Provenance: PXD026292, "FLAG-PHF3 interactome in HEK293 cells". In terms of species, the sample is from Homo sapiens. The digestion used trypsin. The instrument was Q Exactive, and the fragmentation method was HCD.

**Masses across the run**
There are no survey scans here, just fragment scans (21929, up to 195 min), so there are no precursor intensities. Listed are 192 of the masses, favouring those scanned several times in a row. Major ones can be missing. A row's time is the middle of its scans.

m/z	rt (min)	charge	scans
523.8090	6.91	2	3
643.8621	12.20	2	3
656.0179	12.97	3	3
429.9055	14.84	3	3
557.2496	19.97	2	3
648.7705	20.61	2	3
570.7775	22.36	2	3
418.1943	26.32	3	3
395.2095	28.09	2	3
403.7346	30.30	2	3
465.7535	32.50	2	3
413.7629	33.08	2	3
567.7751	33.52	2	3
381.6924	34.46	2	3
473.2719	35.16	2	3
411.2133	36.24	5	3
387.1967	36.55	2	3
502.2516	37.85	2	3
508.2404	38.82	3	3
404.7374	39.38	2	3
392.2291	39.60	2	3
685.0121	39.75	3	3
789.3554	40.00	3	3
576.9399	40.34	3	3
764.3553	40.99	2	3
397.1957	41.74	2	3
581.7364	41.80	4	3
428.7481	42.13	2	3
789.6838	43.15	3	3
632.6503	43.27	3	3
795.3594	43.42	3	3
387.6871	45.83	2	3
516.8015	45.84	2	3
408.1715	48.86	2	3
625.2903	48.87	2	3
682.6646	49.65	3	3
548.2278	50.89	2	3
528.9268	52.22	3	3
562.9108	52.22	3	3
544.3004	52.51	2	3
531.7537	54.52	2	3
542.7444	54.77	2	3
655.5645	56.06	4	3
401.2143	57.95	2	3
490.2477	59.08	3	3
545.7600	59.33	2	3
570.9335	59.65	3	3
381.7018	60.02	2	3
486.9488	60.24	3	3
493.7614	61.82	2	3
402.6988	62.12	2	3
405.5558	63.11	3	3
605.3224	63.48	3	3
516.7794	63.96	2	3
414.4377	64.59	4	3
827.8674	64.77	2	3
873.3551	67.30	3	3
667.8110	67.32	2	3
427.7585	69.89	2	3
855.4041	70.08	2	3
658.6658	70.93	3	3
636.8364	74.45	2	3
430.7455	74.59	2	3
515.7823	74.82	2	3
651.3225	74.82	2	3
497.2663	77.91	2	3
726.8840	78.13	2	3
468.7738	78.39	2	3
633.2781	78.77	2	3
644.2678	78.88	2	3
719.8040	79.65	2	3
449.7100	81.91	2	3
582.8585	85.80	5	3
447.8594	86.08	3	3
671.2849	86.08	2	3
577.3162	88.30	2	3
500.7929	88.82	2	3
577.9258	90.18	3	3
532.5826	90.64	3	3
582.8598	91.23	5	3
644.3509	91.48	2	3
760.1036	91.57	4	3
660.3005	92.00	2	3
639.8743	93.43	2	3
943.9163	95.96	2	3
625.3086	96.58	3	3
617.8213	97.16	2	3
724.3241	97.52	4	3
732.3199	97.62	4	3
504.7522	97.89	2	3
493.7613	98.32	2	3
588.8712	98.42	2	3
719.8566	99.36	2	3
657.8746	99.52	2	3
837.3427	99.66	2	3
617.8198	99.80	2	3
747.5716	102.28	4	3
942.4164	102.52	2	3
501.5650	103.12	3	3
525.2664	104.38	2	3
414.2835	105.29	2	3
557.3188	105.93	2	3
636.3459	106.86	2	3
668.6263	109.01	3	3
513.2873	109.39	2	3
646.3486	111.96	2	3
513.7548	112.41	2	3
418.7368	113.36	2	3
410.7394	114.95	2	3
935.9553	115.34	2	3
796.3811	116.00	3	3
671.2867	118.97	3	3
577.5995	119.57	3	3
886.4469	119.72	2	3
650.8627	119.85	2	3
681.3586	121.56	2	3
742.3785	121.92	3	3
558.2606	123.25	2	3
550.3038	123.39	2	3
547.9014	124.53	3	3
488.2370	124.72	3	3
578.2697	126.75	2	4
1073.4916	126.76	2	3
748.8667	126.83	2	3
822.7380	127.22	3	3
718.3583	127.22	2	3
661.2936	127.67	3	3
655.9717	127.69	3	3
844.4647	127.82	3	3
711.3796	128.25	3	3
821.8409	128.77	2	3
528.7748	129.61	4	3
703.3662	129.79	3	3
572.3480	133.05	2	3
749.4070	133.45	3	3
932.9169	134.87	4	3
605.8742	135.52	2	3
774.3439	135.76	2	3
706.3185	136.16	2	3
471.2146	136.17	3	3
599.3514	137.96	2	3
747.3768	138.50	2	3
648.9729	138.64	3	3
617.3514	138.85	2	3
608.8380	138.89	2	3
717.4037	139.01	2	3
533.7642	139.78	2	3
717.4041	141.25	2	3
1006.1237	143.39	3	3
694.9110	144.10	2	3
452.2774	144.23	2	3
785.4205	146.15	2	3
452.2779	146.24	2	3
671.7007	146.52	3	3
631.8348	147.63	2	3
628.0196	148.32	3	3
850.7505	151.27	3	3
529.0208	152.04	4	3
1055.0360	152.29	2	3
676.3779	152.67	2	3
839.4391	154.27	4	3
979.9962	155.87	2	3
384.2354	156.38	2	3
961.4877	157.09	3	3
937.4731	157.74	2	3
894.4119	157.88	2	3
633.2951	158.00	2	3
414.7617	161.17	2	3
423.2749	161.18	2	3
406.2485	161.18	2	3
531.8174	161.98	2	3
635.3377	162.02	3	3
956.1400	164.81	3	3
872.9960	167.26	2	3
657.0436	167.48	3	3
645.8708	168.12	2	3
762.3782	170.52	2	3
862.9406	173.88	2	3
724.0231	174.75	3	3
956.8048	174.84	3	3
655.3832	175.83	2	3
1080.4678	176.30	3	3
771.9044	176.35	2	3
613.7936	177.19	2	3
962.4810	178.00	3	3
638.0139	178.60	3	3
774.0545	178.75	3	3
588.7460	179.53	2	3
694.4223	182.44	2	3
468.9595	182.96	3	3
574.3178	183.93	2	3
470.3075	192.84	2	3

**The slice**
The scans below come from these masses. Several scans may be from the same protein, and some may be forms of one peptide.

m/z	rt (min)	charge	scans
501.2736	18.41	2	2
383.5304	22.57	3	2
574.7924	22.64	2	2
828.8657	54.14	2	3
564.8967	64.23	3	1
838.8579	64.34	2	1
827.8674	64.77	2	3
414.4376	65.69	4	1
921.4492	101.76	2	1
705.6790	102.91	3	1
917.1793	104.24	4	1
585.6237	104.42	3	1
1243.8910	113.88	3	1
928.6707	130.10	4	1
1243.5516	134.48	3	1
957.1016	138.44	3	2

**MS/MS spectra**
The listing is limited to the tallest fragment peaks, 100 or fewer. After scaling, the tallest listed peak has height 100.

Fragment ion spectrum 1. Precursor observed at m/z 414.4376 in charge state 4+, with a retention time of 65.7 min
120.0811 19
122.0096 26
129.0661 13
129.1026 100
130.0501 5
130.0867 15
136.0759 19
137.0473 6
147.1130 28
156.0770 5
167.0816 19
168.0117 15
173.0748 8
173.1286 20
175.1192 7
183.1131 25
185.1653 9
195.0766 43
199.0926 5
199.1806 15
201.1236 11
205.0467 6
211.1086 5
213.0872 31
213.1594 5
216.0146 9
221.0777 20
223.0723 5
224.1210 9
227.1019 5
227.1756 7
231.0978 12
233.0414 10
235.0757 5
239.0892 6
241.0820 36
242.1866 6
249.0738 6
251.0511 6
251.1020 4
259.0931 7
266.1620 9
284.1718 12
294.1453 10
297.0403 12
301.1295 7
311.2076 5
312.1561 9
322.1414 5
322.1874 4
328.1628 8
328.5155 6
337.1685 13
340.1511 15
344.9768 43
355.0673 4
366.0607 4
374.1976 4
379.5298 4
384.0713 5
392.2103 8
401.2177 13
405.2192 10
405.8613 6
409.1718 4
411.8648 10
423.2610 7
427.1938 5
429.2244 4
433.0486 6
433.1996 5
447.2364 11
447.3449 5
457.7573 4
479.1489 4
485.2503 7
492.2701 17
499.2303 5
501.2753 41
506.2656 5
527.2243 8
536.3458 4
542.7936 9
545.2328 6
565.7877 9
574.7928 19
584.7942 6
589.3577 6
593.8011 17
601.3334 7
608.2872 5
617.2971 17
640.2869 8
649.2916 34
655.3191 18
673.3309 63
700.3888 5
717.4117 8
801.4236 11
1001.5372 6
Rank 1: EEVC(mmts)M(ox)SLKPEYHK
Reliability: very strong
Alternatives: n/a
From: PHD finger protein 3 (PHF3, Q92576)
Fragment matches: y1-H2O (129.1026), y1-NH3 (130.0867), Imm-Y (136.0759), y1 (147.1130), y3^2+ (224.1210), a2 (231.0978), b2-H2O (241.0820), b2 (259.0931), y2-H2O (266.1620), y2 (284.1718), y5-H2O^2+ (328.1628), y5^2+ (337.1685), b3-H2O (340.1511), C(mmts)M(ox)S-H2O internal (366.0607), C(mmts)M(ox)S internal (384.0713), y6-H2O^2+ (392.2103), y6^2+ (401.2177), y3-H2O (429.2244), y10^3+ (433.1996), y3 (447.2364), y7^2+ (457.7573), y8-H2O^2+ (492.2701), y8^2+ (501.2753), PEYH internal (527.2243), y9-CH4SO^2+ (542.7936), y9-H2O^2+ (565.7877), y9^2+ (574.7928), y10-H2O^2+ (640.2869), y10^2+ (649.2916), y5-H2O (655.3191), y5 (673.3309), y6 (801.4236), y8 (1001.5372)

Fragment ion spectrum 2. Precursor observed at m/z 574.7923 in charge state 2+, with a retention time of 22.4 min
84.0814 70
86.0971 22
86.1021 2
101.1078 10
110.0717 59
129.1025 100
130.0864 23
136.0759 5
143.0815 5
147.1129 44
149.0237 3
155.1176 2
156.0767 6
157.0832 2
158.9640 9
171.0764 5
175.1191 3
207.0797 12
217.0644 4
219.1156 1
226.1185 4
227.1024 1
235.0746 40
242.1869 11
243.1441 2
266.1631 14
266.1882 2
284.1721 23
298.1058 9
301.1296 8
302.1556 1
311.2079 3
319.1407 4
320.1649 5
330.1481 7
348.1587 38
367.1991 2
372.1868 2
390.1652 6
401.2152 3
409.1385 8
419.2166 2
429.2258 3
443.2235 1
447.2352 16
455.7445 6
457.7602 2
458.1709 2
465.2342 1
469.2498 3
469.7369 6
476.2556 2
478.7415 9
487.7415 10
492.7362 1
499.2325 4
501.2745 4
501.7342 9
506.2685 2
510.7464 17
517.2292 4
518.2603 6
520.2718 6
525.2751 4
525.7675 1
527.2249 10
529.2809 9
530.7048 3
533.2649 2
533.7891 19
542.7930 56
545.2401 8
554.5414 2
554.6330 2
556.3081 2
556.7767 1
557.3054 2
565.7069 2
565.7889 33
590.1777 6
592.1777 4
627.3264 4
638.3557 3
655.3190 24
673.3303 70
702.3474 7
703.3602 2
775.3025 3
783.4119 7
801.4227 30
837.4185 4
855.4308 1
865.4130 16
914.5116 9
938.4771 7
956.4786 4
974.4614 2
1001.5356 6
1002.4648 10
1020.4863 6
Against scan 1, the neutral mass is about 506.15 Da lighter. Shared peaks include that scan's y2, y3, y5, y6, y6^2+, y7^2+, y8 and y8^2+.
Rank 1: M(ox)SLKPEYHK
Reliability: very strong
Alternatives: n/a
From: PHD finger protein 3 (PHF3, Q92576)
Fragment matches: Imm-K-NH3 (84.0814), Imm-L/I (86.0971), Imm-K (101.1078), Imm-H (110.0717), y1-H2O (129.1025), y1-NH3 (130.0864), Imm-Y (136.0759), y1 (147.1129), b2-CH4SO (171.0764), a2 (207.0797), b2-H2O (217.0644), PE internal (227.1024), b2 (235.0746), LK internal (242.1869), y2-H2O (266.1631), y2 (284.1721), YH internal (301.1296), a3 (320.1649), b3-H2O (330.1481), b3 (348.1587), PEY internal (390.1652), y6^2+ (401.2152), y3-H2O (429.2258), y3 (447.2352), y7^2+ (457.7602), b4 (476.2556), b8-H2O^2+ (492.7362), y8^2+ (501.2745), b8^2+ (501.7342), KPEY internal (518.2603), PEYH internal (527.2249), precursor-CH4SO^2+ (542.7930), precursor-H2O^2+ (565.7889), y5-H2O (655.3190), y5 (673.3303), b6 (702.3474), y6-H2O (783.4119), y6 (801.4227), a7 (837.4185), b7 (865.4130), y7 (914.5116), b8-CH4SO (938.4771), y8 (1001.5356), b8 (1002.4648)

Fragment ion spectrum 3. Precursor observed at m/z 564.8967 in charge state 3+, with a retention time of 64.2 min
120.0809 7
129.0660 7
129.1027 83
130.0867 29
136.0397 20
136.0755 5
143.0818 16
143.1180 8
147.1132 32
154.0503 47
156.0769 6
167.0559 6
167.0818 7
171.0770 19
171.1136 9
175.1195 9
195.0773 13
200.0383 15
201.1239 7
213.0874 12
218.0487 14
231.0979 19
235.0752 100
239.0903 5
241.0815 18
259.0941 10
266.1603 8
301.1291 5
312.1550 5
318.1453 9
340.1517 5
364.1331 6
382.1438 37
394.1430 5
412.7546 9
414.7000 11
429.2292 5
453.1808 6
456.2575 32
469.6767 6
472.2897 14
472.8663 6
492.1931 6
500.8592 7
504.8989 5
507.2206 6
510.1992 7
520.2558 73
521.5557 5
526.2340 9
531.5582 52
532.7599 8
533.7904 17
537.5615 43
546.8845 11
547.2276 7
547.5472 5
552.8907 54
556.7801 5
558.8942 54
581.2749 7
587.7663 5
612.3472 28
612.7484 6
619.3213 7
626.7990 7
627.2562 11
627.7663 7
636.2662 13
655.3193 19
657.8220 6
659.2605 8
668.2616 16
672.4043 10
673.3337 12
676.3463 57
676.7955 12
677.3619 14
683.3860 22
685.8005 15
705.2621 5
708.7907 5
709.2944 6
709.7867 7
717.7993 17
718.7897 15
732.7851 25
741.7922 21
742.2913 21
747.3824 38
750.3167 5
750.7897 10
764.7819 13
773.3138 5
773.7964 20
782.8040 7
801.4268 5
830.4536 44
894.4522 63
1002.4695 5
Rank 1: no peptide assigned

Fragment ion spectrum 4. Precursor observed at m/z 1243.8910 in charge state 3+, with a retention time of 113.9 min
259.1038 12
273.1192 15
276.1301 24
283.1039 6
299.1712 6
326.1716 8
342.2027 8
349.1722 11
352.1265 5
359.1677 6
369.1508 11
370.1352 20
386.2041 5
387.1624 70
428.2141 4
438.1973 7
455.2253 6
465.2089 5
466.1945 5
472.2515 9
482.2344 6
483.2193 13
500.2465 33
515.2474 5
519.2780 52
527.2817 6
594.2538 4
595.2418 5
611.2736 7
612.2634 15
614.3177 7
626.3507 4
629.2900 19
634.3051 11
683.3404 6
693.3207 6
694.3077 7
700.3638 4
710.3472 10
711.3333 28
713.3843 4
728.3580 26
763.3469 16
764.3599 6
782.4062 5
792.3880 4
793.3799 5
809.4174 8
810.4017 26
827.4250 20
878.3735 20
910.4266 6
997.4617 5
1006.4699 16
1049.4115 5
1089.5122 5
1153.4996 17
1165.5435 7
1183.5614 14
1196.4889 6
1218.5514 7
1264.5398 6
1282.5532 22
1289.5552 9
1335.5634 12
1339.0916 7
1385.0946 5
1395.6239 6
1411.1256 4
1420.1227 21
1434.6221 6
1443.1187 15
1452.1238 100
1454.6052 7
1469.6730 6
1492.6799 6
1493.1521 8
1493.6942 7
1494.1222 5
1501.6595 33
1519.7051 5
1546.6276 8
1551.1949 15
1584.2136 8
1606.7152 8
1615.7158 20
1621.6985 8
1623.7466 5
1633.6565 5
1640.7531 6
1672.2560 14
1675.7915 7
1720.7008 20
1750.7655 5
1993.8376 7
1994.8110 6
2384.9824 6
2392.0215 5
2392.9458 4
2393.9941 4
Rank 1: NSGQIEVVPEVSVSSSHSSVSSC(triox)LEM(ox)KDEDGLDSK
Reliability: strong
Alternatives: n/a
From: PHD finger protein 3 (PHF3, Q92576)
Fragment matches: b3 (259.1038), SGQ internal (273.1192), GQI internal (299.1712), VPE internal (326.1716), IEV internal (342.2027), y3 (349.1722), a4 (359.1677), b4-H2O (369.1508), b4-NH3 (370.1352), SGQI internal (386.2041), b4 (387.1624), GQIE internal (428.2141), a5 (472.2515), b5-H2O (482.2344), b5-NH3 (483.2193), b5 (500.2465), y5 (519.2780), b6-H2O (611.2736), b6-NH3 (612.2634), b6 (629.2900), y6 (634.3051), a7 (700.3638), b7-H2O (710.3472), b7-NH3 (711.3333), b7 (728.3580), y7 (763.3469), b8-H2O (809.4174), b8-NH3 (810.4017), b8 (827.4250), y8 (878.3735), y9 (1006.4699), y10-CH4SO (1089.5122), y10 (1153.4996), y22^2+ (1196.4889), y11-CH4SO (1218.5514), y11-H2O (1264.5398), y11 (1282.5532), y24^2+ (1289.5552), y12 (1395.6239), y27-CH4SO^2+ (1420.1227), y27-H2O^2+ (1443.1187), y27^2+ (1452.1238), y28-NH3^2+ (1493.1521), y28^2+ (1501.6595), y13 (1546.6276), y29^2+ (1551.1949), y30-H2O^2+ (1606.7152), y30^2+ (1615.7158), y14 (1633.6565), y31^2+ (1672.2560), y15 (1720.7008), y18 (1993.8376)

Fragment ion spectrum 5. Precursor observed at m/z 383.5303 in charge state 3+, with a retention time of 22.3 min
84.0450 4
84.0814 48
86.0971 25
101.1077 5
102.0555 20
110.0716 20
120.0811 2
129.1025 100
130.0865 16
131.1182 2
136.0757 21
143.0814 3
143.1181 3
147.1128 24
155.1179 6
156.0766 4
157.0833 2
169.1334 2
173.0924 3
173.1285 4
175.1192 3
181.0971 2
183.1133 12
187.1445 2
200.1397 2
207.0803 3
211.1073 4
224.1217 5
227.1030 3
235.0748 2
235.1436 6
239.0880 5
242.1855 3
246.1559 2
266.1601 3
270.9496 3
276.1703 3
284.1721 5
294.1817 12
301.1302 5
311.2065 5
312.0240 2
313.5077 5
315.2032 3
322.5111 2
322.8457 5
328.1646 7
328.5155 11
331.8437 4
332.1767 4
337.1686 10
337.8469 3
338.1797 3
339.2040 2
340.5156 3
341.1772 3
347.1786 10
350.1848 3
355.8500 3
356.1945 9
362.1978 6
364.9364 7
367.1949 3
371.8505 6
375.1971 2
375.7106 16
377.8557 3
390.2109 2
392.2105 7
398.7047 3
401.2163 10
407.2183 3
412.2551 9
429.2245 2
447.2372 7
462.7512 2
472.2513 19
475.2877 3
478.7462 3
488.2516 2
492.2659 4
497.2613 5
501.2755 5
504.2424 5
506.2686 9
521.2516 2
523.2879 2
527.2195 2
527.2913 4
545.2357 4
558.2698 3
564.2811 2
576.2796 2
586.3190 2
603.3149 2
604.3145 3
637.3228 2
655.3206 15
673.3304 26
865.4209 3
Same neutral mass as scan 2, in a different charge state and at about the same time. Shared peaks include that scan's b2, b7, y1, y2, y3, y5, y6^2+ and y8^2+.
Rank 1: M(ox)SLKPEYHK
Reliability: very strong
Alternatives: n/a
From: PHD finger protein 3 (PHF3, Q92576)
Fragment matches: Imm-E-H2O (84.0450), Imm-K-NH3 (84.0814), Imm-L/I (86.0971), Imm-K (101.1077), Imm-E (102.0555), Imm-H (110.0716), y1-H2O (129.1025), y1-NH3 (130.0865), Imm-Y (136.0757), y1 (147.1128), a2 (207.0803), y3^2+ (224.1217), b2 (235.0748), y2-H2O (266.1601), y2 (284.1721), y5-H2O^2+ (328.1646), y5^2+ (337.1686), precursor-CH4SO^3+ (362.1978), precursor-NH3^3+ (377.8557), y6-H2O^2+ (392.2105), y6^2+ (401.2163), b4-CH4SO (412.2551), y3-H2O (429.2245), y3 (447.2372), y8-H2O^2+ (492.2659), y8^2+ (501.2755), y4-H2O (558.2698), y4 (576.2796), y5-H2O (655.3206), y5 (673.3304), b7 (865.4209)

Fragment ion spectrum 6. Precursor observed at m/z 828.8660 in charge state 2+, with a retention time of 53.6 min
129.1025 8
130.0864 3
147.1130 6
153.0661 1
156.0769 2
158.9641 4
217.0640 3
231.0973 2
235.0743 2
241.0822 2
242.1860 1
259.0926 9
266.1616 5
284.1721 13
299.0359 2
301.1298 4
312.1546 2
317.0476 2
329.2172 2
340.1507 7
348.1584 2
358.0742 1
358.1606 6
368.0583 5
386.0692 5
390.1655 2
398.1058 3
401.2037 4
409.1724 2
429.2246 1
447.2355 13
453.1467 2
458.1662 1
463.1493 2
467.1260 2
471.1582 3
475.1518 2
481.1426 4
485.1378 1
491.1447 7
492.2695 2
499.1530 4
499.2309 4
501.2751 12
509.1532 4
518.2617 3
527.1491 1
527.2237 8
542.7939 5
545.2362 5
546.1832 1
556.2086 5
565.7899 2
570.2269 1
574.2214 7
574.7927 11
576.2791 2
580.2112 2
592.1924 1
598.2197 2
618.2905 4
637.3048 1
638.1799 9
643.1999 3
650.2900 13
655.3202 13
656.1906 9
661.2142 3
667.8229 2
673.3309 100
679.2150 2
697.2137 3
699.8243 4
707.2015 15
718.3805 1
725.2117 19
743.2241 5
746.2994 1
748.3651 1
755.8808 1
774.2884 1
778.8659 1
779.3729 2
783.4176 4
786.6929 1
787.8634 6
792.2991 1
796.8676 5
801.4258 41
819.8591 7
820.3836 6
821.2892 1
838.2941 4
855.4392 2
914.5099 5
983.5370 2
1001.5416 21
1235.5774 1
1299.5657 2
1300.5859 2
Compared with scan 1, this peptide measures about 2.00 Da heavier. Shared peaks include that scan's y1, y2, y3, y5, y6, y8, y8^2+ and y9^2+. Shifted by that mass, divided by the ion's charge: scan 1's y10^2+ to 650.2900.
Rank 1: EEVC(triox)M(ox)SLKPEYHK
Reliability: strong
Alternatives: n/a
From: PHD finger protein 3 (PHF3, Q92576)
Fragment matches: y1-H2O (129.1025), y1-NH3 (130.0864), y1 (147.1130), M(ox)S-H2O internal (217.0640), a2 (231.0973), M(ox)S internal (235.0743), b2-H2O (241.0822), LK internal (242.1860), b2 (259.0926), y2-H2O (266.1616), y2 (284.1721), C(triox)M(ox) internal (299.0359), YH internal (301.1298), SLK internal (329.2172), b3-H2O (340.1507), M(ox)SL internal (348.1584), b3 (358.1606), C(triox)M(ox)S-H2O internal (368.0583), C(triox)M(ox)S internal (386.0692), PEY internal (390.1655), VC(triox)M(ox) internal (398.1058), y3-H2O (429.2246), y3 (447.2355), VC(triox)M(ox)S internal (485.1378), b4-H2O (491.1447), y8-H2O^2+ (492.2695), C(triox)M(ox)SL internal (499.1530), y8^2+ (501.2751), b4 (509.1532), KPEY internal (518.2617), EVC(triox)M(ox) internal (527.1491), PEYH internal (527.2237), y9-CH4SO^2+ (542.7939), y9-H2O^2+ (565.7899), y9^2+ (574.7927), y4 (576.2791), b5-CH4SO (592.1924), y10-CH4SO^2+ (618.2905), b5-H2O (638.1799), y10^2+ (650.2900), y5-H2O (655.3202), b5 (656.1906), y11-CH4SO^2+ (667.8229), y5 (673.3309), y11^2+ (699.8243), b6-H2O (725.2117), b6 (743.2241), y6-H2O (783.4176), precursor-CH4SO^2+ (796.8676), y6 (801.4258), precursor-H2O^2+ (819.8591), b7-H2O (838.2941), y7 (914.5099), y8-H2O (983.5370), y8 (1001.5416), y10-CH4SO (1235.5774), y10 (1299.5657)

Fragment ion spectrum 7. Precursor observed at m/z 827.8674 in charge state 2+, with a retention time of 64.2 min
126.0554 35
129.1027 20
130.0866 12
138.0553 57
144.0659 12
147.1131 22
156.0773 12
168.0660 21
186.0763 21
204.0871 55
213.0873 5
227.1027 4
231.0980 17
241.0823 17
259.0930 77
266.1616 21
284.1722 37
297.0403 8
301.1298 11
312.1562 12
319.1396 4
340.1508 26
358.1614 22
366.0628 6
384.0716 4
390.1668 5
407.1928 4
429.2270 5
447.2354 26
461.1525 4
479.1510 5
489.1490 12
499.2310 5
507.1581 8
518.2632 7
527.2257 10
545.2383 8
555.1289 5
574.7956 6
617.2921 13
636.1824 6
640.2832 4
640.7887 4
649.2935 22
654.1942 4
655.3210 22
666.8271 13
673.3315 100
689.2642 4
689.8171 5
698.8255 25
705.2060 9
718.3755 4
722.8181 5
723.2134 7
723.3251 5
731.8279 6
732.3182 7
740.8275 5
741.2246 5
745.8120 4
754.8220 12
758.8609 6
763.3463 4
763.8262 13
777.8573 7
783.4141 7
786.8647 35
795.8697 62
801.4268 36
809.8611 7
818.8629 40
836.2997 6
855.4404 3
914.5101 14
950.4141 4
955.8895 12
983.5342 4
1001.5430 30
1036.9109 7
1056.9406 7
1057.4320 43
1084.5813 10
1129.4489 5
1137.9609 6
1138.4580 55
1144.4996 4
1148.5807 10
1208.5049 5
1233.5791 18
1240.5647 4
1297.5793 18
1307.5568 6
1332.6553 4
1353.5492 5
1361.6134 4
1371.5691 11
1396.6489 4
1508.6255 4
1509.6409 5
The same neutral mass as scan 1, at another charge. Recurring here: scan 1's y1, y2, y3, y5, y6, y8, y9^2+ and y10^2+.
Rank 1: EEVC(mmts)M(ox)SLKPEYHK
Reliability: very strong
Alternatives: n/a
From: PHD finger protein 3 (PHF3, Q92576)
Fragment matches: y1-H2O (129.1027), y1-NH3 (130.0866), y1 (147.1131), PE internal (227.1027), a2 (231.0980), b2-H2O (241.0823), b2 (259.0930), y2-H2O (266.1616), y2 (284.1722), C(mmts)M(ox) internal (297.0403), YH internal (301.1298), b3-H2O (340.1508), b3 (358.1614), C(mmts)M(ox)S-H2O internal (366.0628), C(mmts)M(ox)S internal (384.0716), PEY internal (390.1668), y3-H2O (429.2270), y3 (447.2354), b4-H2O (489.1490), b4 (507.1581), KPEY internal (518.2632), PEYH internal (527.2257), y9^2+ (574.7956), y10-CH4SO^2+ (617.2921), b5-H2O (636.1824), y10-H2O^2+ (640.2832), y10-H2O^2+ iso1 (640.7887), y10^2+ (649.2935), b5 (654.1942), y5-H2O (655.3210), y11-CH4SO^2+ (666.8271), y5 (673.3315), y11-H2O^2+ (689.8171), y11^2+ (698.8255), b6-H2O (723.2134), b6 (741.2246), b12-H2O^2+ (745.8120), b12^2+ (754.8220), y12^2+ (763.3463), y6-H2O (783.4141), precursor-CH4SO^2+ (795.8697), y6 (801.4268), precursor-H2O^2+ (818.8629), b7-H2O (836.2997), y7 (914.5101), y8-H2O (983.5342), y8 (1001.5430), y9-CH4SO (1084.5813), b10-CH4SO (1144.4996), y9 (1148.5807), b10 (1208.5049), y10-CH4SO (1233.5791), y10 (1297.5793), y11-CH4SO (1332.6553), b11-H2O (1353.5492), b11 (1371.5691), y11 (1396.6489), b12 (1508.6255), b12 iso1 (1509.6409)

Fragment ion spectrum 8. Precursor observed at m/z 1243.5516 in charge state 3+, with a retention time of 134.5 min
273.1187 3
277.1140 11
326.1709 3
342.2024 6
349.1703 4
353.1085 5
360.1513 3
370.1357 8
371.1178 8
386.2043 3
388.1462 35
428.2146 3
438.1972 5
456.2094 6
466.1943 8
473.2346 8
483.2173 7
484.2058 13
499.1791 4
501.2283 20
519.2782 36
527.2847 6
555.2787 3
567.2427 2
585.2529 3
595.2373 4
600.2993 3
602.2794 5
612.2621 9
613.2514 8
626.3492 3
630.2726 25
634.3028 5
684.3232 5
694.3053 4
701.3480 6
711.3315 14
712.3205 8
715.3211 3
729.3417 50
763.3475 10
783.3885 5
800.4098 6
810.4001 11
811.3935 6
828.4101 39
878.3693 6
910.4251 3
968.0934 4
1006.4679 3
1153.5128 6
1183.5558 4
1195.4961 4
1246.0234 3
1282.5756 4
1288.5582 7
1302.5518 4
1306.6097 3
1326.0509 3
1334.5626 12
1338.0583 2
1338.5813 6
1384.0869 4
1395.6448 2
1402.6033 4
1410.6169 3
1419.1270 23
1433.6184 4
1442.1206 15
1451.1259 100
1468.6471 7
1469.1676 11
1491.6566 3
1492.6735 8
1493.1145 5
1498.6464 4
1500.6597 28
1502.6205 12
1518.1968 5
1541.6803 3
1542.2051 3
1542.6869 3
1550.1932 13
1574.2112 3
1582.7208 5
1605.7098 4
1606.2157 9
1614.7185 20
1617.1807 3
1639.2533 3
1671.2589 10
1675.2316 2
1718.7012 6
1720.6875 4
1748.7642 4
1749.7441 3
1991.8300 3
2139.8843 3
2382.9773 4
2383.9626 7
Relative to scan 4, this peptide measures about 1.02 Da lighter. Shared peaks include that scan's y3, y5, y6, y7, y8, y9, y10 and y12.
Rank 1: N(deam)SGQIEVVPEVSVSSSHSSVSSC(mmts)LEM(ox)KDEDGLDSK
Reliability: strong
Alternatives: NSGQ(deam)IEVVPEVSVSSSHSSVSSC(mmts)LEM(ox)KDEDGLDSK (very weak)
From: PHD finger protein 3 (PHF3, Q92576)
Fragment matches, taking the likeliest candidate: SGQ internal (273.1187), VPE internal (326.1709), IEV internal (342.2024), y3 (349.1703), a4 (360.1513), b4-H2O (370.1357), b4-NH3 (371.1178), SGQI internal (386.2043), b4 (388.1462), GQIE internal (428.2146), a5 (473.2346), b5-H2O (483.2173), b5-NH3 (484.2058), b5 (501.2283), y5 (519.2782), a6 (602.2794), b6-H2O (612.2621), b6-NH3 (613.2514), b6 (630.2726), y6 (634.3028), a7 (701.3480), b7-H2O (711.3315), b7-NH3 (712.3205), b7 (729.3417), y7 (763.3475), a8 (800.4098), b8-H2O (810.4001), b8-NH3 (811.3935), b8 (828.4101), y8 (878.3693), y9 (1006.4679), y10 (1153.5128), y22^2+ (1195.4961), y12 (1395.6448), y26^2+ (1402.6033), y27-CH4SO^2+ (1419.1270), y27-H2O^2+ (1442.1206), y27^2+ (1451.1259), y28-H2O^2+ (1491.6566), y28^2+ (1500.6597), y29-CH4SO^2+ (1518.1968), y29-NH3^2+ (1541.6803), y29^2+ (1550.1932), y30-CH4SO^2+ (1582.7208), b30^2+ (1605.7098), y30-NH3^2+ (1606.2157), y30^2+ (1614.7185), y31-CH4SO^2+ (1639.2533), y31^2+ (1671.2589), y15 (1718.7012), y18 (1991.8300)

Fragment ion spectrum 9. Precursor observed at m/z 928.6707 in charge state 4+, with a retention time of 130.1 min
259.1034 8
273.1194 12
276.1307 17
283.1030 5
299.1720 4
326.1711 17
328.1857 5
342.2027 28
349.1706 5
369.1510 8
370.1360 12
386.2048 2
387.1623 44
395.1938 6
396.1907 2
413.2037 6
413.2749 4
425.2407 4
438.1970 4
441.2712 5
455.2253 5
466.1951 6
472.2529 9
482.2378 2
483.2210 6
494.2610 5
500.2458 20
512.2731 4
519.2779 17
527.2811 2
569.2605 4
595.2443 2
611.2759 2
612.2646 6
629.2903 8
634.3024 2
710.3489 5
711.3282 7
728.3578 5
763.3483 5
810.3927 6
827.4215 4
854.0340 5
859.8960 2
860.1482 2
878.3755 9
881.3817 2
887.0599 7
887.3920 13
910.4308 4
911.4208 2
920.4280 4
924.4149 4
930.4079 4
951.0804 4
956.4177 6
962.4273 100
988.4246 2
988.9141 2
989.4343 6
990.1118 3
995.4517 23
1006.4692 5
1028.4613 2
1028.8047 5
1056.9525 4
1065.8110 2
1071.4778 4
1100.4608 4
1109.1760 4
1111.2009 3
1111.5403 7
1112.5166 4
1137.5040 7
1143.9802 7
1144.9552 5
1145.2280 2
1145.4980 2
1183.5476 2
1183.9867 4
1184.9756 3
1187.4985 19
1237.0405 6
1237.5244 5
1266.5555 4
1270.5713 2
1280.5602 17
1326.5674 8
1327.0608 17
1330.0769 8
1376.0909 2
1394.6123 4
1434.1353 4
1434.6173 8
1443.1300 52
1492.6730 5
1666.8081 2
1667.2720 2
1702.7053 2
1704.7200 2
Against scan 8, the neutral mass is about 16.98 Da lighter. Recurring here: scan 8's y3, y5, y6, y7, y8 and y9.
Rank 1: NSGQIEVVPEVSVSSSHSSVSSC(mmts)LEMKDEDGLDSK
Reliability: very strong
Alternatives: n/a
From: PHD finger protein 3 (PHF3, Q92576)
Fragment matches: b3 (259.1034), SGQ internal (273.1194), GQI internal (299.1720), VPE internal (326.1711), EVV internal (328.1857), IEV internal (342.2027), y3 (349.1706), b4-H2O (369.1510), b4-NH3 (370.1360), SGQI internal (386.2048), b4 (387.1623), PEVS internal (413.2037), EVVP internal (425.2407), IEVV internal (441.2712), a5 (472.2529), b5-H2O (482.2378), b5-NH3 (483.2210), b5 (500.2458), PEVSV internal (512.2731), y5 (519.2779), y10^2+ (569.2605), b6-H2O (611.2759), b6-NH3 (612.2646), b6 (629.2903), y6 (634.3024), b7-H2O (710.3489), b7-NH3 (711.3282), b7 (728.3578), y7 (763.3483), b8-NH3 (810.3927), b8 (827.4215), y24^3+ (854.0340), y8 (878.3755), y25^3+ (887.0599), y25^3+ iso1 (887.3920), precursor-NH3^4+ (924.4149), y27^3+ (962.4273), y18^2+ (988.4246), y9-NH3 (989.4343), y28^3+ (995.4517), y9 (1006.4692), y29^3+ (1028.4613), y29^3+ iso1 (1028.8047), y19^2+ (1056.9525), y30^3+ (1071.4778), y20^2+ (1100.4608), y31^3+ (1109.1760), y10 (1137.5040), y21^2+ (1143.9802), y22^2+ (1187.4985), y23^2+ (1237.0405), y11 (1266.5555), y24^2+ (1280.5602), y25^2+ (1330.0769), y26^2+ (1394.6123), y27-H2O^2+ (1434.1353), y27-NH3^2+ (1434.6173), y27^2+ (1443.1300), y28^2+ (1492.6730), y15 (1702.7053)

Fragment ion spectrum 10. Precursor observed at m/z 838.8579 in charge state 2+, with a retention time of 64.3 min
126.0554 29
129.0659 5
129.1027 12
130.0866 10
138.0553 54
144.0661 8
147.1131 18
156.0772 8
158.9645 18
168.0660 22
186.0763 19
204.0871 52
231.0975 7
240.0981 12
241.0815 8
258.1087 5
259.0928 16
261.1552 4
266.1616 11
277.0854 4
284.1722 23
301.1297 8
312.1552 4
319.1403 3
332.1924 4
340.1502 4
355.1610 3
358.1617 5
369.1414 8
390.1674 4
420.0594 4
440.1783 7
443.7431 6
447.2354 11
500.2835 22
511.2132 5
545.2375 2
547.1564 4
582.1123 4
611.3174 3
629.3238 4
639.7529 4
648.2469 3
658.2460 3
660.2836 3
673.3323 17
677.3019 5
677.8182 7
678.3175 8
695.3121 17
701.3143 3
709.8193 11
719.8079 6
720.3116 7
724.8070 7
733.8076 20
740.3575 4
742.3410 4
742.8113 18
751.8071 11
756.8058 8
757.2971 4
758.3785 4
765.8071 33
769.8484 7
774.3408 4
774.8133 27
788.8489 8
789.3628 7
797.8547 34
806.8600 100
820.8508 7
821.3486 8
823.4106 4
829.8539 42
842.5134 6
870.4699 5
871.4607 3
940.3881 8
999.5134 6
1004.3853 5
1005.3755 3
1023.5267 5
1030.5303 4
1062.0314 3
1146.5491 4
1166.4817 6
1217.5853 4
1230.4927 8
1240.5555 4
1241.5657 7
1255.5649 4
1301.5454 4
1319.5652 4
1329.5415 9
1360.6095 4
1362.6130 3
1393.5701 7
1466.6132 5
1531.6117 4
Compared with scan 1, this peptide measures about 21.98 Da heavier. The peaks in common include scan 1's b2, y1, y2 and y3. Moved by the same mass, divided by the ion's charge: that scan's y5 to 695.3121, y6 to 823.4106, y8 to 1023.5267, y10^2+ to 660.2836.
Rank 1: EEVC(mmts)M(ox)SLKPEYHK, carrying a sodium ion in place of a proton (+21.982 Da) at an undetermined site
Reliability: strong
Alternatives: n/a
From: PHD finger protein 3 (PHF3, Q92576)
Fragment matches: y1-H2O (129.1027), y1-NH3 (130.0866), y1 (147.1131), a2 (231.0975), b2-H2O (241.0815), b2 (259.0928), y2-H2O (266.1616), y2 (284.1722), b3-H2O (340.1502), b3 (358.1617), y3 (447.2354), y10^2+ (660.2836), y5-H2O (677.3019), y11-CH4SO^2+ (677.8182), y11-CH4SO^2+ iso1 (678.3175), y5 (695.3121), y11^2+ (709.8193), y12-CH4SO^2+ (742.3410), b12-H2O^2+ (756.8058), b12-NH3^2+ (757.2971), b12^2+ (765.8071), y12^2+ (774.3408), precursor-CH4SO^2+ (806.8600), y6 (823.4106), precursor-H2O^2+ (829.8539), y8 (1023.5267), b10-CH4SO (1166.4817), b10 (1230.4927), y10-CH4SO (1255.5649), y10-H2O (1301.5454), y10 (1319.5652), b12-CH4SO (1466.6132)

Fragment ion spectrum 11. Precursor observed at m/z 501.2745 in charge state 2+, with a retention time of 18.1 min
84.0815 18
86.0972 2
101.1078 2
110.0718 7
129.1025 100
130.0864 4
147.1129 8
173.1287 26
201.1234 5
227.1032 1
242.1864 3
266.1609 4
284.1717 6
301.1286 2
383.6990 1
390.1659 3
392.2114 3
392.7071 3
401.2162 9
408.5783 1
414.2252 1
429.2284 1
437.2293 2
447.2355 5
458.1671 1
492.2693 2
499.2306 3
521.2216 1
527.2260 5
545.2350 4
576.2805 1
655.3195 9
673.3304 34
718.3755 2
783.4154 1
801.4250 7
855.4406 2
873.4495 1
Compared with scan 5, this peptide measures about 147.03 Da lighter. Recurring here: scan 5's y1, y2, y3, y4, y5 and y6^2+. Shifted by that mass: scan 5's b7 to 718.3755 (b6 here).
Rank 1: SLKPEYHK
Reliability: very strong
Alternatives: n/a
From: PHD finger protein 3 (PHF3, Q92576)
Fragment matches: Imm-K-NH3 (84.0815), Imm-L/I (86.0972), Imm-K (101.1078), Imm-H (110.0718), y1-H2O (129.1025), y1-NH3 (130.0864), y1 (147.1129), a2 (173.1287), b2 (201.1234), PE internal (227.1032), LK internal (242.1864), y2-H2O (266.1609), y2 (284.1717), YH internal (301.1286), PEY internal (390.1659), y6-H2O^2+ (392.2114), y6-NH3^2+ (392.7071), y6^2+ (401.2162), y3 (447.2355), precursor-H2O^2+ (492.2693), PEYH internal (527.2260), y4 (576.2805), y5-H2O (655.3195), y5 (673.3304), b6 (718.3755), y6-H2O (783.4154), y6 (801.4250), b7 (855.4406)

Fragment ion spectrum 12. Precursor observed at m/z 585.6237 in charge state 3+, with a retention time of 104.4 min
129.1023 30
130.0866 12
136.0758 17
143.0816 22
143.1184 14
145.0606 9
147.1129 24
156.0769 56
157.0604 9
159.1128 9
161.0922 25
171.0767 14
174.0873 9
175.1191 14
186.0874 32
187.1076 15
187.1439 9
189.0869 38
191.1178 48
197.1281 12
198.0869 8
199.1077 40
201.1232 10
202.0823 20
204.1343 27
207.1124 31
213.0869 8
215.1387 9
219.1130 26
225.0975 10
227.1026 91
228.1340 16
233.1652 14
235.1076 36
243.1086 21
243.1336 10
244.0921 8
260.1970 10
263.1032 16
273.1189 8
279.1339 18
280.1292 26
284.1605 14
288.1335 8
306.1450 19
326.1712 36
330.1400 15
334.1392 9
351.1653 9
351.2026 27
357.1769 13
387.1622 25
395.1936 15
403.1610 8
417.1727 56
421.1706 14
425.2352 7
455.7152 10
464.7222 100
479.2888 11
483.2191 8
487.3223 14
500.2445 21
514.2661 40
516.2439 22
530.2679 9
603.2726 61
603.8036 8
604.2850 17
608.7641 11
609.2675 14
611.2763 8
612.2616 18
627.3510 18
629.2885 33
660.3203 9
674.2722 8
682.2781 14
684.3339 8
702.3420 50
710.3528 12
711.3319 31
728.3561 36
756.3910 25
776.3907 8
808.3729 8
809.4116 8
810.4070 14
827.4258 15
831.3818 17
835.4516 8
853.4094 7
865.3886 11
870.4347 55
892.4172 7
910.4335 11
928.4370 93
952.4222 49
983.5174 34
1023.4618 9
Against scan 9, this peptide measures about 1956.80 Da lighter. Shared peaks include scan 9's b4, b5, b6, b7 and b8. Moved by the same mass, divided by the ion's charge: scan 9's y27^2+ to 464.7222 (y9^2+ here).
Rank 1: NSGQIEVVPEVSVSSSH
Reliability: very strong
Alternatives: n/a
From: PHD finger protein 3 (PHF3, Q92576)
Fragment matches: y1 (156.0769), a2 (174.0873), b2 (202.0823), y2-H2O (225.0975), y2 (243.1086), SGQ internal (273.1189), VPE internal (326.1712), y3 (330.1400), b4 (387.1622), y4 (417.1727), y9-H2O^2+ (455.7152), y9^2+ (464.7222), b5-NH3 (483.2191), b5 (500.2445), y5 (516.2439), y6 (603.2726), b6-H2O (611.2763), b6-NH3 (612.2616), b6 (629.2885), y7-H2O (684.3339), y7 (702.3420), b7-H2O (710.3528), b7-NH3 (711.3319), b7 (728.3561), b8-H2O (809.4116), b8 (827.4258), y8 (831.3818), y9-H2O (910.4335), y9 (928.4370)

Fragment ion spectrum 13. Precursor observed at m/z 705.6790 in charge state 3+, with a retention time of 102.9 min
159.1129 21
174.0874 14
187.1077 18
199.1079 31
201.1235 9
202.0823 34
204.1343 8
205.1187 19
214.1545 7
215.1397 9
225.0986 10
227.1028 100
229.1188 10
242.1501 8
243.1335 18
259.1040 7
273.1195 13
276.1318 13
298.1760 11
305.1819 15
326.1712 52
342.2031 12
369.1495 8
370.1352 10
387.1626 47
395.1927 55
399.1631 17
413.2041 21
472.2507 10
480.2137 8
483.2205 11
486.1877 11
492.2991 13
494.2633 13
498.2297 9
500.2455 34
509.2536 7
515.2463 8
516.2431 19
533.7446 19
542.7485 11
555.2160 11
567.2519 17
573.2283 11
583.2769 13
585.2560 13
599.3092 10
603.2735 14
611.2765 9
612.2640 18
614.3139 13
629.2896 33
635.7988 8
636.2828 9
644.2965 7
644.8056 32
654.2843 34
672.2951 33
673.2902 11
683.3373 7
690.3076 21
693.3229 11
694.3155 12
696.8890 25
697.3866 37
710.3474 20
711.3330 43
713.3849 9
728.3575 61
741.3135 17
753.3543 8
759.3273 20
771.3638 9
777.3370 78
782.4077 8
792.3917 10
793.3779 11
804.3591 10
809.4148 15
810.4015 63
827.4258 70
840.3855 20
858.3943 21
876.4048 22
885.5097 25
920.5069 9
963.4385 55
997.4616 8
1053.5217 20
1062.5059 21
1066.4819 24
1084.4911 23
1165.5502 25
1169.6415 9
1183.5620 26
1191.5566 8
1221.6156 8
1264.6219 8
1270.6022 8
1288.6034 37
Against scan 12, the neutral mass is about 360.17 Da heavier. Shared peaks include that scan's b2, b4, b5, b6, b7 and b8. Moved by the same mass: that scan's y1 to 516.2431 (y5 here), y2 to 603.2735 (y6 here), y3 to 690.3076 (y7 here), y4 to 777.3370 (y8 here), y5 to 876.4048 (y9 here).
Rank 1: NSGQIEVVPEVSVSSSHSSVS
Reliability: very strong
Alternatives: n/a
From: PHD finger protein 3 (PHF3, Q92576)
Fragment matches: a2 (174.0874), y2-H2O (187.1077), PE-CO internal (199.1079), EV-CO internal (201.1235), b2 (202.0823), y2 (205.1187), QI-CO internal (214.1545), IE-CO internal (215.1397), SH internal (225.0986), PE internal (227.1028), EV internal (229.1188), QI internal (242.1501), IE internal (243.1335), b3 (259.1040), SGQ internal (273.1195), VPE internal (326.1712), IEV internal (342.2031), b4-H2O (369.1495), b4-NH3 (370.1352), b4 (387.1626), SSSH internal (399.1631), PEVS internal (413.2041), a5 (472.2507), b5-NH3 (483.2205), y5-H2O (498.2297), b5 (500.2455), y5 (516.2431), y6 (603.2735), b6-H2O (611.2765), b6-NH3 (612.2640), b6 (629.2896), y13-H2O^2+ (635.7988), y13^2+ (644.8056), y7-H2O (672.2951), y7 (690.3076), b7-H2O (710.3474), b7-NH3 (711.3330), b7 (728.3575), y8-H2O (759.3273), y8 (777.3370), b8-H2O (809.4148), b8-NH3 (810.4015), b8 (827.4258), y9-H2O (858.3943), y9 (876.4048), y10 (963.4385), b10 (1053.5217), y11 (1062.5059), y12 (1191.5566), b12-H2O (1221.6156), y13-H2O (1270.6022), y13 (1288.6034)

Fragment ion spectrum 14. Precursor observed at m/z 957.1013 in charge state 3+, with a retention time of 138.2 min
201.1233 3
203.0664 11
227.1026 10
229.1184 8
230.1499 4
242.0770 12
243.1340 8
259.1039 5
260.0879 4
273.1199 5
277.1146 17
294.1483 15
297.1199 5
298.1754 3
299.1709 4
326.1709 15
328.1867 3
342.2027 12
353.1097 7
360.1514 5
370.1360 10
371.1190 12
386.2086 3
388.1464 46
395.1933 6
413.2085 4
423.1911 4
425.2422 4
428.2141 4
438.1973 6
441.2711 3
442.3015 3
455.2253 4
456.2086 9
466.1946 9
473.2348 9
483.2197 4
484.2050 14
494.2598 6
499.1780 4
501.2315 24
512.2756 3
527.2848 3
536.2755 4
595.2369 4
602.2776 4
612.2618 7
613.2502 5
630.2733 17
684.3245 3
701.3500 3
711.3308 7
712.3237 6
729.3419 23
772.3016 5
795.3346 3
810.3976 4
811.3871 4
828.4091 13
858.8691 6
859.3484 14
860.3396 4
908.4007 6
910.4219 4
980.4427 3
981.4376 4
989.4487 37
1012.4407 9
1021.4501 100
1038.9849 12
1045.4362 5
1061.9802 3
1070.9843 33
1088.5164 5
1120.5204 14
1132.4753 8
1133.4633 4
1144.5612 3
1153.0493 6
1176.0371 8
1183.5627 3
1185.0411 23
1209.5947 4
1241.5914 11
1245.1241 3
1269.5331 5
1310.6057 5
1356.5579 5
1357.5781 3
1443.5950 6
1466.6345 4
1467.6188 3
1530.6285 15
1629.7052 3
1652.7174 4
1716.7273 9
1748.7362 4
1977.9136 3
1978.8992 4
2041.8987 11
Against scan 8, the neutral mass is about 859.35 Da lighter. The peaks in common include scan 8's b4, b5, b6, b7 and b8. Moved by the same mass, divided by the ion's charge: scan 8's y18 to 1132.4753 (y10 here), y27^2+ to 1021.4501 (y19^2+ here), y28^2+ to 1070.9843 (y20^2+ here), y29^2+ to 1120.5204 (y21^2+ here), y30^2+ to 1185.0411 (y22^2+ here).
Rank 1: N(deam)SGQIEVVPEVSVSSSHSSVSSC(mmts)LEM(ox)K
Reliability: strong
Alternatives: n/a
From: PHD finger protein 3 (PHF3, Q92576)
Fragment matches: EV-CO internal (201.1233), b2 (203.0664), PE internal (227.1026), EV internal (229.1184), y2-CH4SO (230.1499), b3-H2O (242.0770), IE internal (243.1340), b3 (260.0879), SGQ internal (273.1199), y2 (294.1483), GQI internal (299.1709), VPE internal (326.1709), EVV internal (328.1867), IEV internal (342.2027), a4 (360.1514), b4-H2O (370.1360), b4-NH3 (371.1190), b4 (388.1464), y3 (423.1911), EVVP internal (425.2422), GQIE internal (428.2141), IEVV internal (441.2711), a5 (473.2348), b5-H2O (483.2197), b5-NH3 (484.2050), b5 (501.2315), PEVSV internal (512.2756), y4 (536.2755), a6 (602.2776), b6-H2O (612.2618), b6-NH3 (613.2502), b6 (630.2733), a7 (701.3500), b7-H2O (711.3308), b7-NH3 (712.3237), b7 (729.3419), y6 (772.3016), y7-CH4SO (795.3346), b8-H2O (810.3976), b8-NH3 (811.3871), b8 (828.4091), y16^2+ (858.8691), y17^2+ (908.4007), y9-CH4SO (981.4376), y19-CH4SO^2+ (989.4487), y19-H2O^2+ (1012.4407), y19^2+ (1021.4501), y20-CH4SO^2+ (1038.9849), y9 (1045.4362), y20-H2O^2+ (1061.9802), y20^2+ (1070.9843), y21-CH4SO^2+ (1088.5164), y21^2+ (1120.5204), y10 (1132.4753), y22-H2O^2+ (1176.0371), y22^2+ (1185.0411), y23^2+ (1241.5914), y11 (1269.5331), y12 (1356.5579), y13 (1443.5950), y14-CH4SO (1466.6345), y14 (1530.6285), y15 (1629.7052), y16 (1716.7273), y19 (2041.8987)

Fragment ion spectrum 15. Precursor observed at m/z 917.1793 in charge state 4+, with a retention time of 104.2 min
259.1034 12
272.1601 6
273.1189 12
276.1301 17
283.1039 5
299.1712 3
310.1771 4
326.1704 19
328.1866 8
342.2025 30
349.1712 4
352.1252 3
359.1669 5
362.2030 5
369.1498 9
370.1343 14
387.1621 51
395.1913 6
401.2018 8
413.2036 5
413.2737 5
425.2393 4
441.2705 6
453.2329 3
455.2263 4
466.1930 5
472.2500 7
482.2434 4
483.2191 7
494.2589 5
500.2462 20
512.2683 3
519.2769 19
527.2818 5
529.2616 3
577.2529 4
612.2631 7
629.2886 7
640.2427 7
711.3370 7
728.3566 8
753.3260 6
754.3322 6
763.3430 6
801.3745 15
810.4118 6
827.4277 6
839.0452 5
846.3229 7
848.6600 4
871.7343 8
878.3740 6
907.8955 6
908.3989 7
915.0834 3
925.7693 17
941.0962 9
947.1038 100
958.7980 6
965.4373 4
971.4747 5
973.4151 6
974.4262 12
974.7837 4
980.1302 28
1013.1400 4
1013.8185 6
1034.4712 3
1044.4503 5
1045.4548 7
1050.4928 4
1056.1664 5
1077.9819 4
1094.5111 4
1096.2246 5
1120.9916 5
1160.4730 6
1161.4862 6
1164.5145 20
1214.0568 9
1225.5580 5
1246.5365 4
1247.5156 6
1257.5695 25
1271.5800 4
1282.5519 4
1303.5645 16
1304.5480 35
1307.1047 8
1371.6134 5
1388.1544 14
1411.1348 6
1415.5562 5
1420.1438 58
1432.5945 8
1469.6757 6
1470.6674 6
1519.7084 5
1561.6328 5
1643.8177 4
Against scan 9, the neutral mass is about 45.97 Da lighter. The peaks in common include that scan's b5, b6, b7, b8, y3, y5, y7 and y8. Moved by the same mass, divided by the ion's charge: that scan's y18^2+ to 965.4373, y21^2+ to 1120.9916, y22^2+ to 1164.5145, y23^2+ to 1214.0568, y24^2+ to 1257.5695.
Rank 1: NSGQIEVVPEVSVSSSHSSVSSCLEMKDEDGLDSK
Reliability: very strong
Alternatives: n/a
From: PHD finger protein 3 (PHF3, Q92576)
Fragment matches: b3 (259.1034), SGQ internal (273.1189), GQI internal (299.1712), EVV-H2O internal (310.1771), VPE internal (326.1704), EVV internal (328.1866), IEV internal (342.2025), y3 (349.1712), a4 (359.1669), b4-H2O (369.1498), b4-NH3 (370.1343), b4 (387.1621), PEVS internal (413.2036), EVVP internal (425.2393), IEVV internal (441.2705), a5 (472.2500), b5-H2O (482.2434), b5-NH3 (483.2191), b5 (500.2462), y5 (519.2769), b6-NH3 (612.2631), b6 (629.2886), b7-NH3 (711.3370), b7 (728.3566), y7 (763.3430), b8-NH3 (810.4118), b8 (827.4277), y25^3+ (871.7343), y8 (878.3740), y27^3+ (947.1038), y18^2+ (965.4373), y28^3+ (980.1302), y29^3+ (1013.1400), y30^3+ (1056.1664), y21^2+ (1120.9916), y22^2+ (1164.5145), y23^2+ (1214.0568), y24^2+ (1257.5695), y25^2+ (1307.1047), y26^2+ (1371.6134), y27-H2O^2+ (1411.1348), y27^2+ (1420.1438), y28^2+ (1469.6757)

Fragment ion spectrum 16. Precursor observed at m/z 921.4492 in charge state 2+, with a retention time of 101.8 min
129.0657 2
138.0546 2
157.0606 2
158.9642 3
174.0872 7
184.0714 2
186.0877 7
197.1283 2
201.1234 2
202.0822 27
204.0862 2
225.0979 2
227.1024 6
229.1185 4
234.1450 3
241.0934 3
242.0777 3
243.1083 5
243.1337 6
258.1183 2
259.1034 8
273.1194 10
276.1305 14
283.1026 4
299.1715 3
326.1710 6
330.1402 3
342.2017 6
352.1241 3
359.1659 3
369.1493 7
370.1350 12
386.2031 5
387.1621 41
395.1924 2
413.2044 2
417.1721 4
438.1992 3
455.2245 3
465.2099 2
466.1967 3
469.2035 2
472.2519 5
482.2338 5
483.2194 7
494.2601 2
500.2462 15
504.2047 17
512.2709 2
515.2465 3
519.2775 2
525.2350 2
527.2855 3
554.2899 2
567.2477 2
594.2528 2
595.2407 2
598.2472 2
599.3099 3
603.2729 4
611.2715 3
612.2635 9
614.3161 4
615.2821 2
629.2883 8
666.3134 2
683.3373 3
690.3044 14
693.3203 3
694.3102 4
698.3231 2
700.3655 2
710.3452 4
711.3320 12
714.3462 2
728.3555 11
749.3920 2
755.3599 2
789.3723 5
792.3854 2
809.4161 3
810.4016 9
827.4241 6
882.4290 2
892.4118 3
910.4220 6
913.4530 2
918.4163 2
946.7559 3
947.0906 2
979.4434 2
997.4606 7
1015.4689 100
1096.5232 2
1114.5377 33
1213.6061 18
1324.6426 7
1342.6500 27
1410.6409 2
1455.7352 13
Relative to scan 12, the neutral mass is about 87.03 Da heavier. The peaks in common include scan 12's b2, b4, b5, b6, b7 and b8. Shifted by that mass: scan 12's y1 to 243.1083 (y2 here), y2 to 330.1402 (y3 here), y3 to 417.1721 (y4 here), y4 to 504.2047 (y5 here), y5 to 603.2729 (y6 here).
Rank 1: NSGQIEVVPEVSVSSSHS
Reliability: very strong
Alternatives: n/a
From: PHD finger protein 3 (PHF3, Q92576)
Fragment matches: a2 (174.0872), b2-H2O (184.0714), GQ internal (186.0877), VP internal (197.1283), EV-CO internal (201.1234), b2 (202.0822), y2-H2O (225.0979), PE internal (227.1024), EV internal (229.1185), b3-H2O (241.0934), b3-NH3 (242.0777), y2 (243.1083), IE internal (243.1337), b3 (259.1034), SGQ internal (273.1194), GQI internal (299.1715), VPE internal (326.1710), y3 (330.1402), IEV internal (342.2017), a4 (359.1659), b4-H2O (369.1493), b4-NH3 (370.1350), SGQI internal (386.2031), b4 (387.1621), PEVS internal (413.2044), y4 (417.1721), a5 (472.2519), b5-H2O (482.2338), b5-NH3 (483.2194), b5 (500.2462), y5 (504.2047), PEVSV internal (512.2709), y6 (603.2729), b6-NH3 (612.2635), b6 (629.2883), y7 (690.3044), a7 (700.3655), b7-H2O (710.3452), b7-NH3 (711.3320), b7 (728.3555), y8 (789.3723), b8-H2O (809.4161), b8-NH3 (810.4016), b8 (827.4241), y9 (918.4163), y10-H2O (997.4606), y10 (1015.4689), y11-H2O (1096.5232), y11 (1114.5377), y12 (1213.6061), y13-H2O (1324.6426), y13 (1342.6500), y14 (1455.7352)

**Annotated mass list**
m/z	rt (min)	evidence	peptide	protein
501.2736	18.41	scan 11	SLKPEYHK	PHF3
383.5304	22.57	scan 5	M(ox)SLKPEYHK	PHF3
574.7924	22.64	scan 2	M(ox)SLKPEYHK	PHF3
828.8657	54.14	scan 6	EEVC(triox)M(ox)SLKPEYHK	PHF3
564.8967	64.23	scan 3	unlabelled	-
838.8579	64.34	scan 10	EEVC(mmts)M(ox)SLKPEYHK with a sodium ion in place of a proton (+21.982 Da); the site is not settled	PHF3
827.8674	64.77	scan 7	EEVC(mmts)M(ox)SLKPEYHK	PHF3
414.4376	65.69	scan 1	EEVC(mmts)M(ox)SLKPEYHK	PHF3
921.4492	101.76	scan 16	NSGQIEVVPEVSVSSSHS	PHF3
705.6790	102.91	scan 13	NSGQIEVVPEVSVSSSHSSVS	PHF3
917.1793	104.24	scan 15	NSGQIEVVPEVSVSSSHSSVSSCLEMKDEDGLDSK	PHF3
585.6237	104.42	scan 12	NSGQIEVVPEVSVSSSH	PHF3
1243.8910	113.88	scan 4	NSGQIEVVPEVSVSSSHSSVSSC(triox)LEM(ox)KDEDGLDSK	PHF3
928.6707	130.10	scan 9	NSGQIEVVPEVSVSSSHSSVSSC(mmts)LEMKDEDGLDSK	PHF3
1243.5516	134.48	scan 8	N(deam)SGQIEVVPEVSVSSSHSSVSSC(mmts)LEM(ox)KDEDGLDSK (site uncertain)	PHF3
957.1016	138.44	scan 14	N(deam)SGQIEVVPEVSVSSSHSSVSSC(mmts)LEM(ox)K	PHF3

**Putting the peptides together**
- Scans 1, 2, 4, 5, 6, 7, 8, 9, 10, 11, 12, 13, 14, 15 and 16: 8 peptides of PHD finger protein 3 (PHF3, Q92576). These scans cover residues 183-195 and 203-237 of its 2039 residues.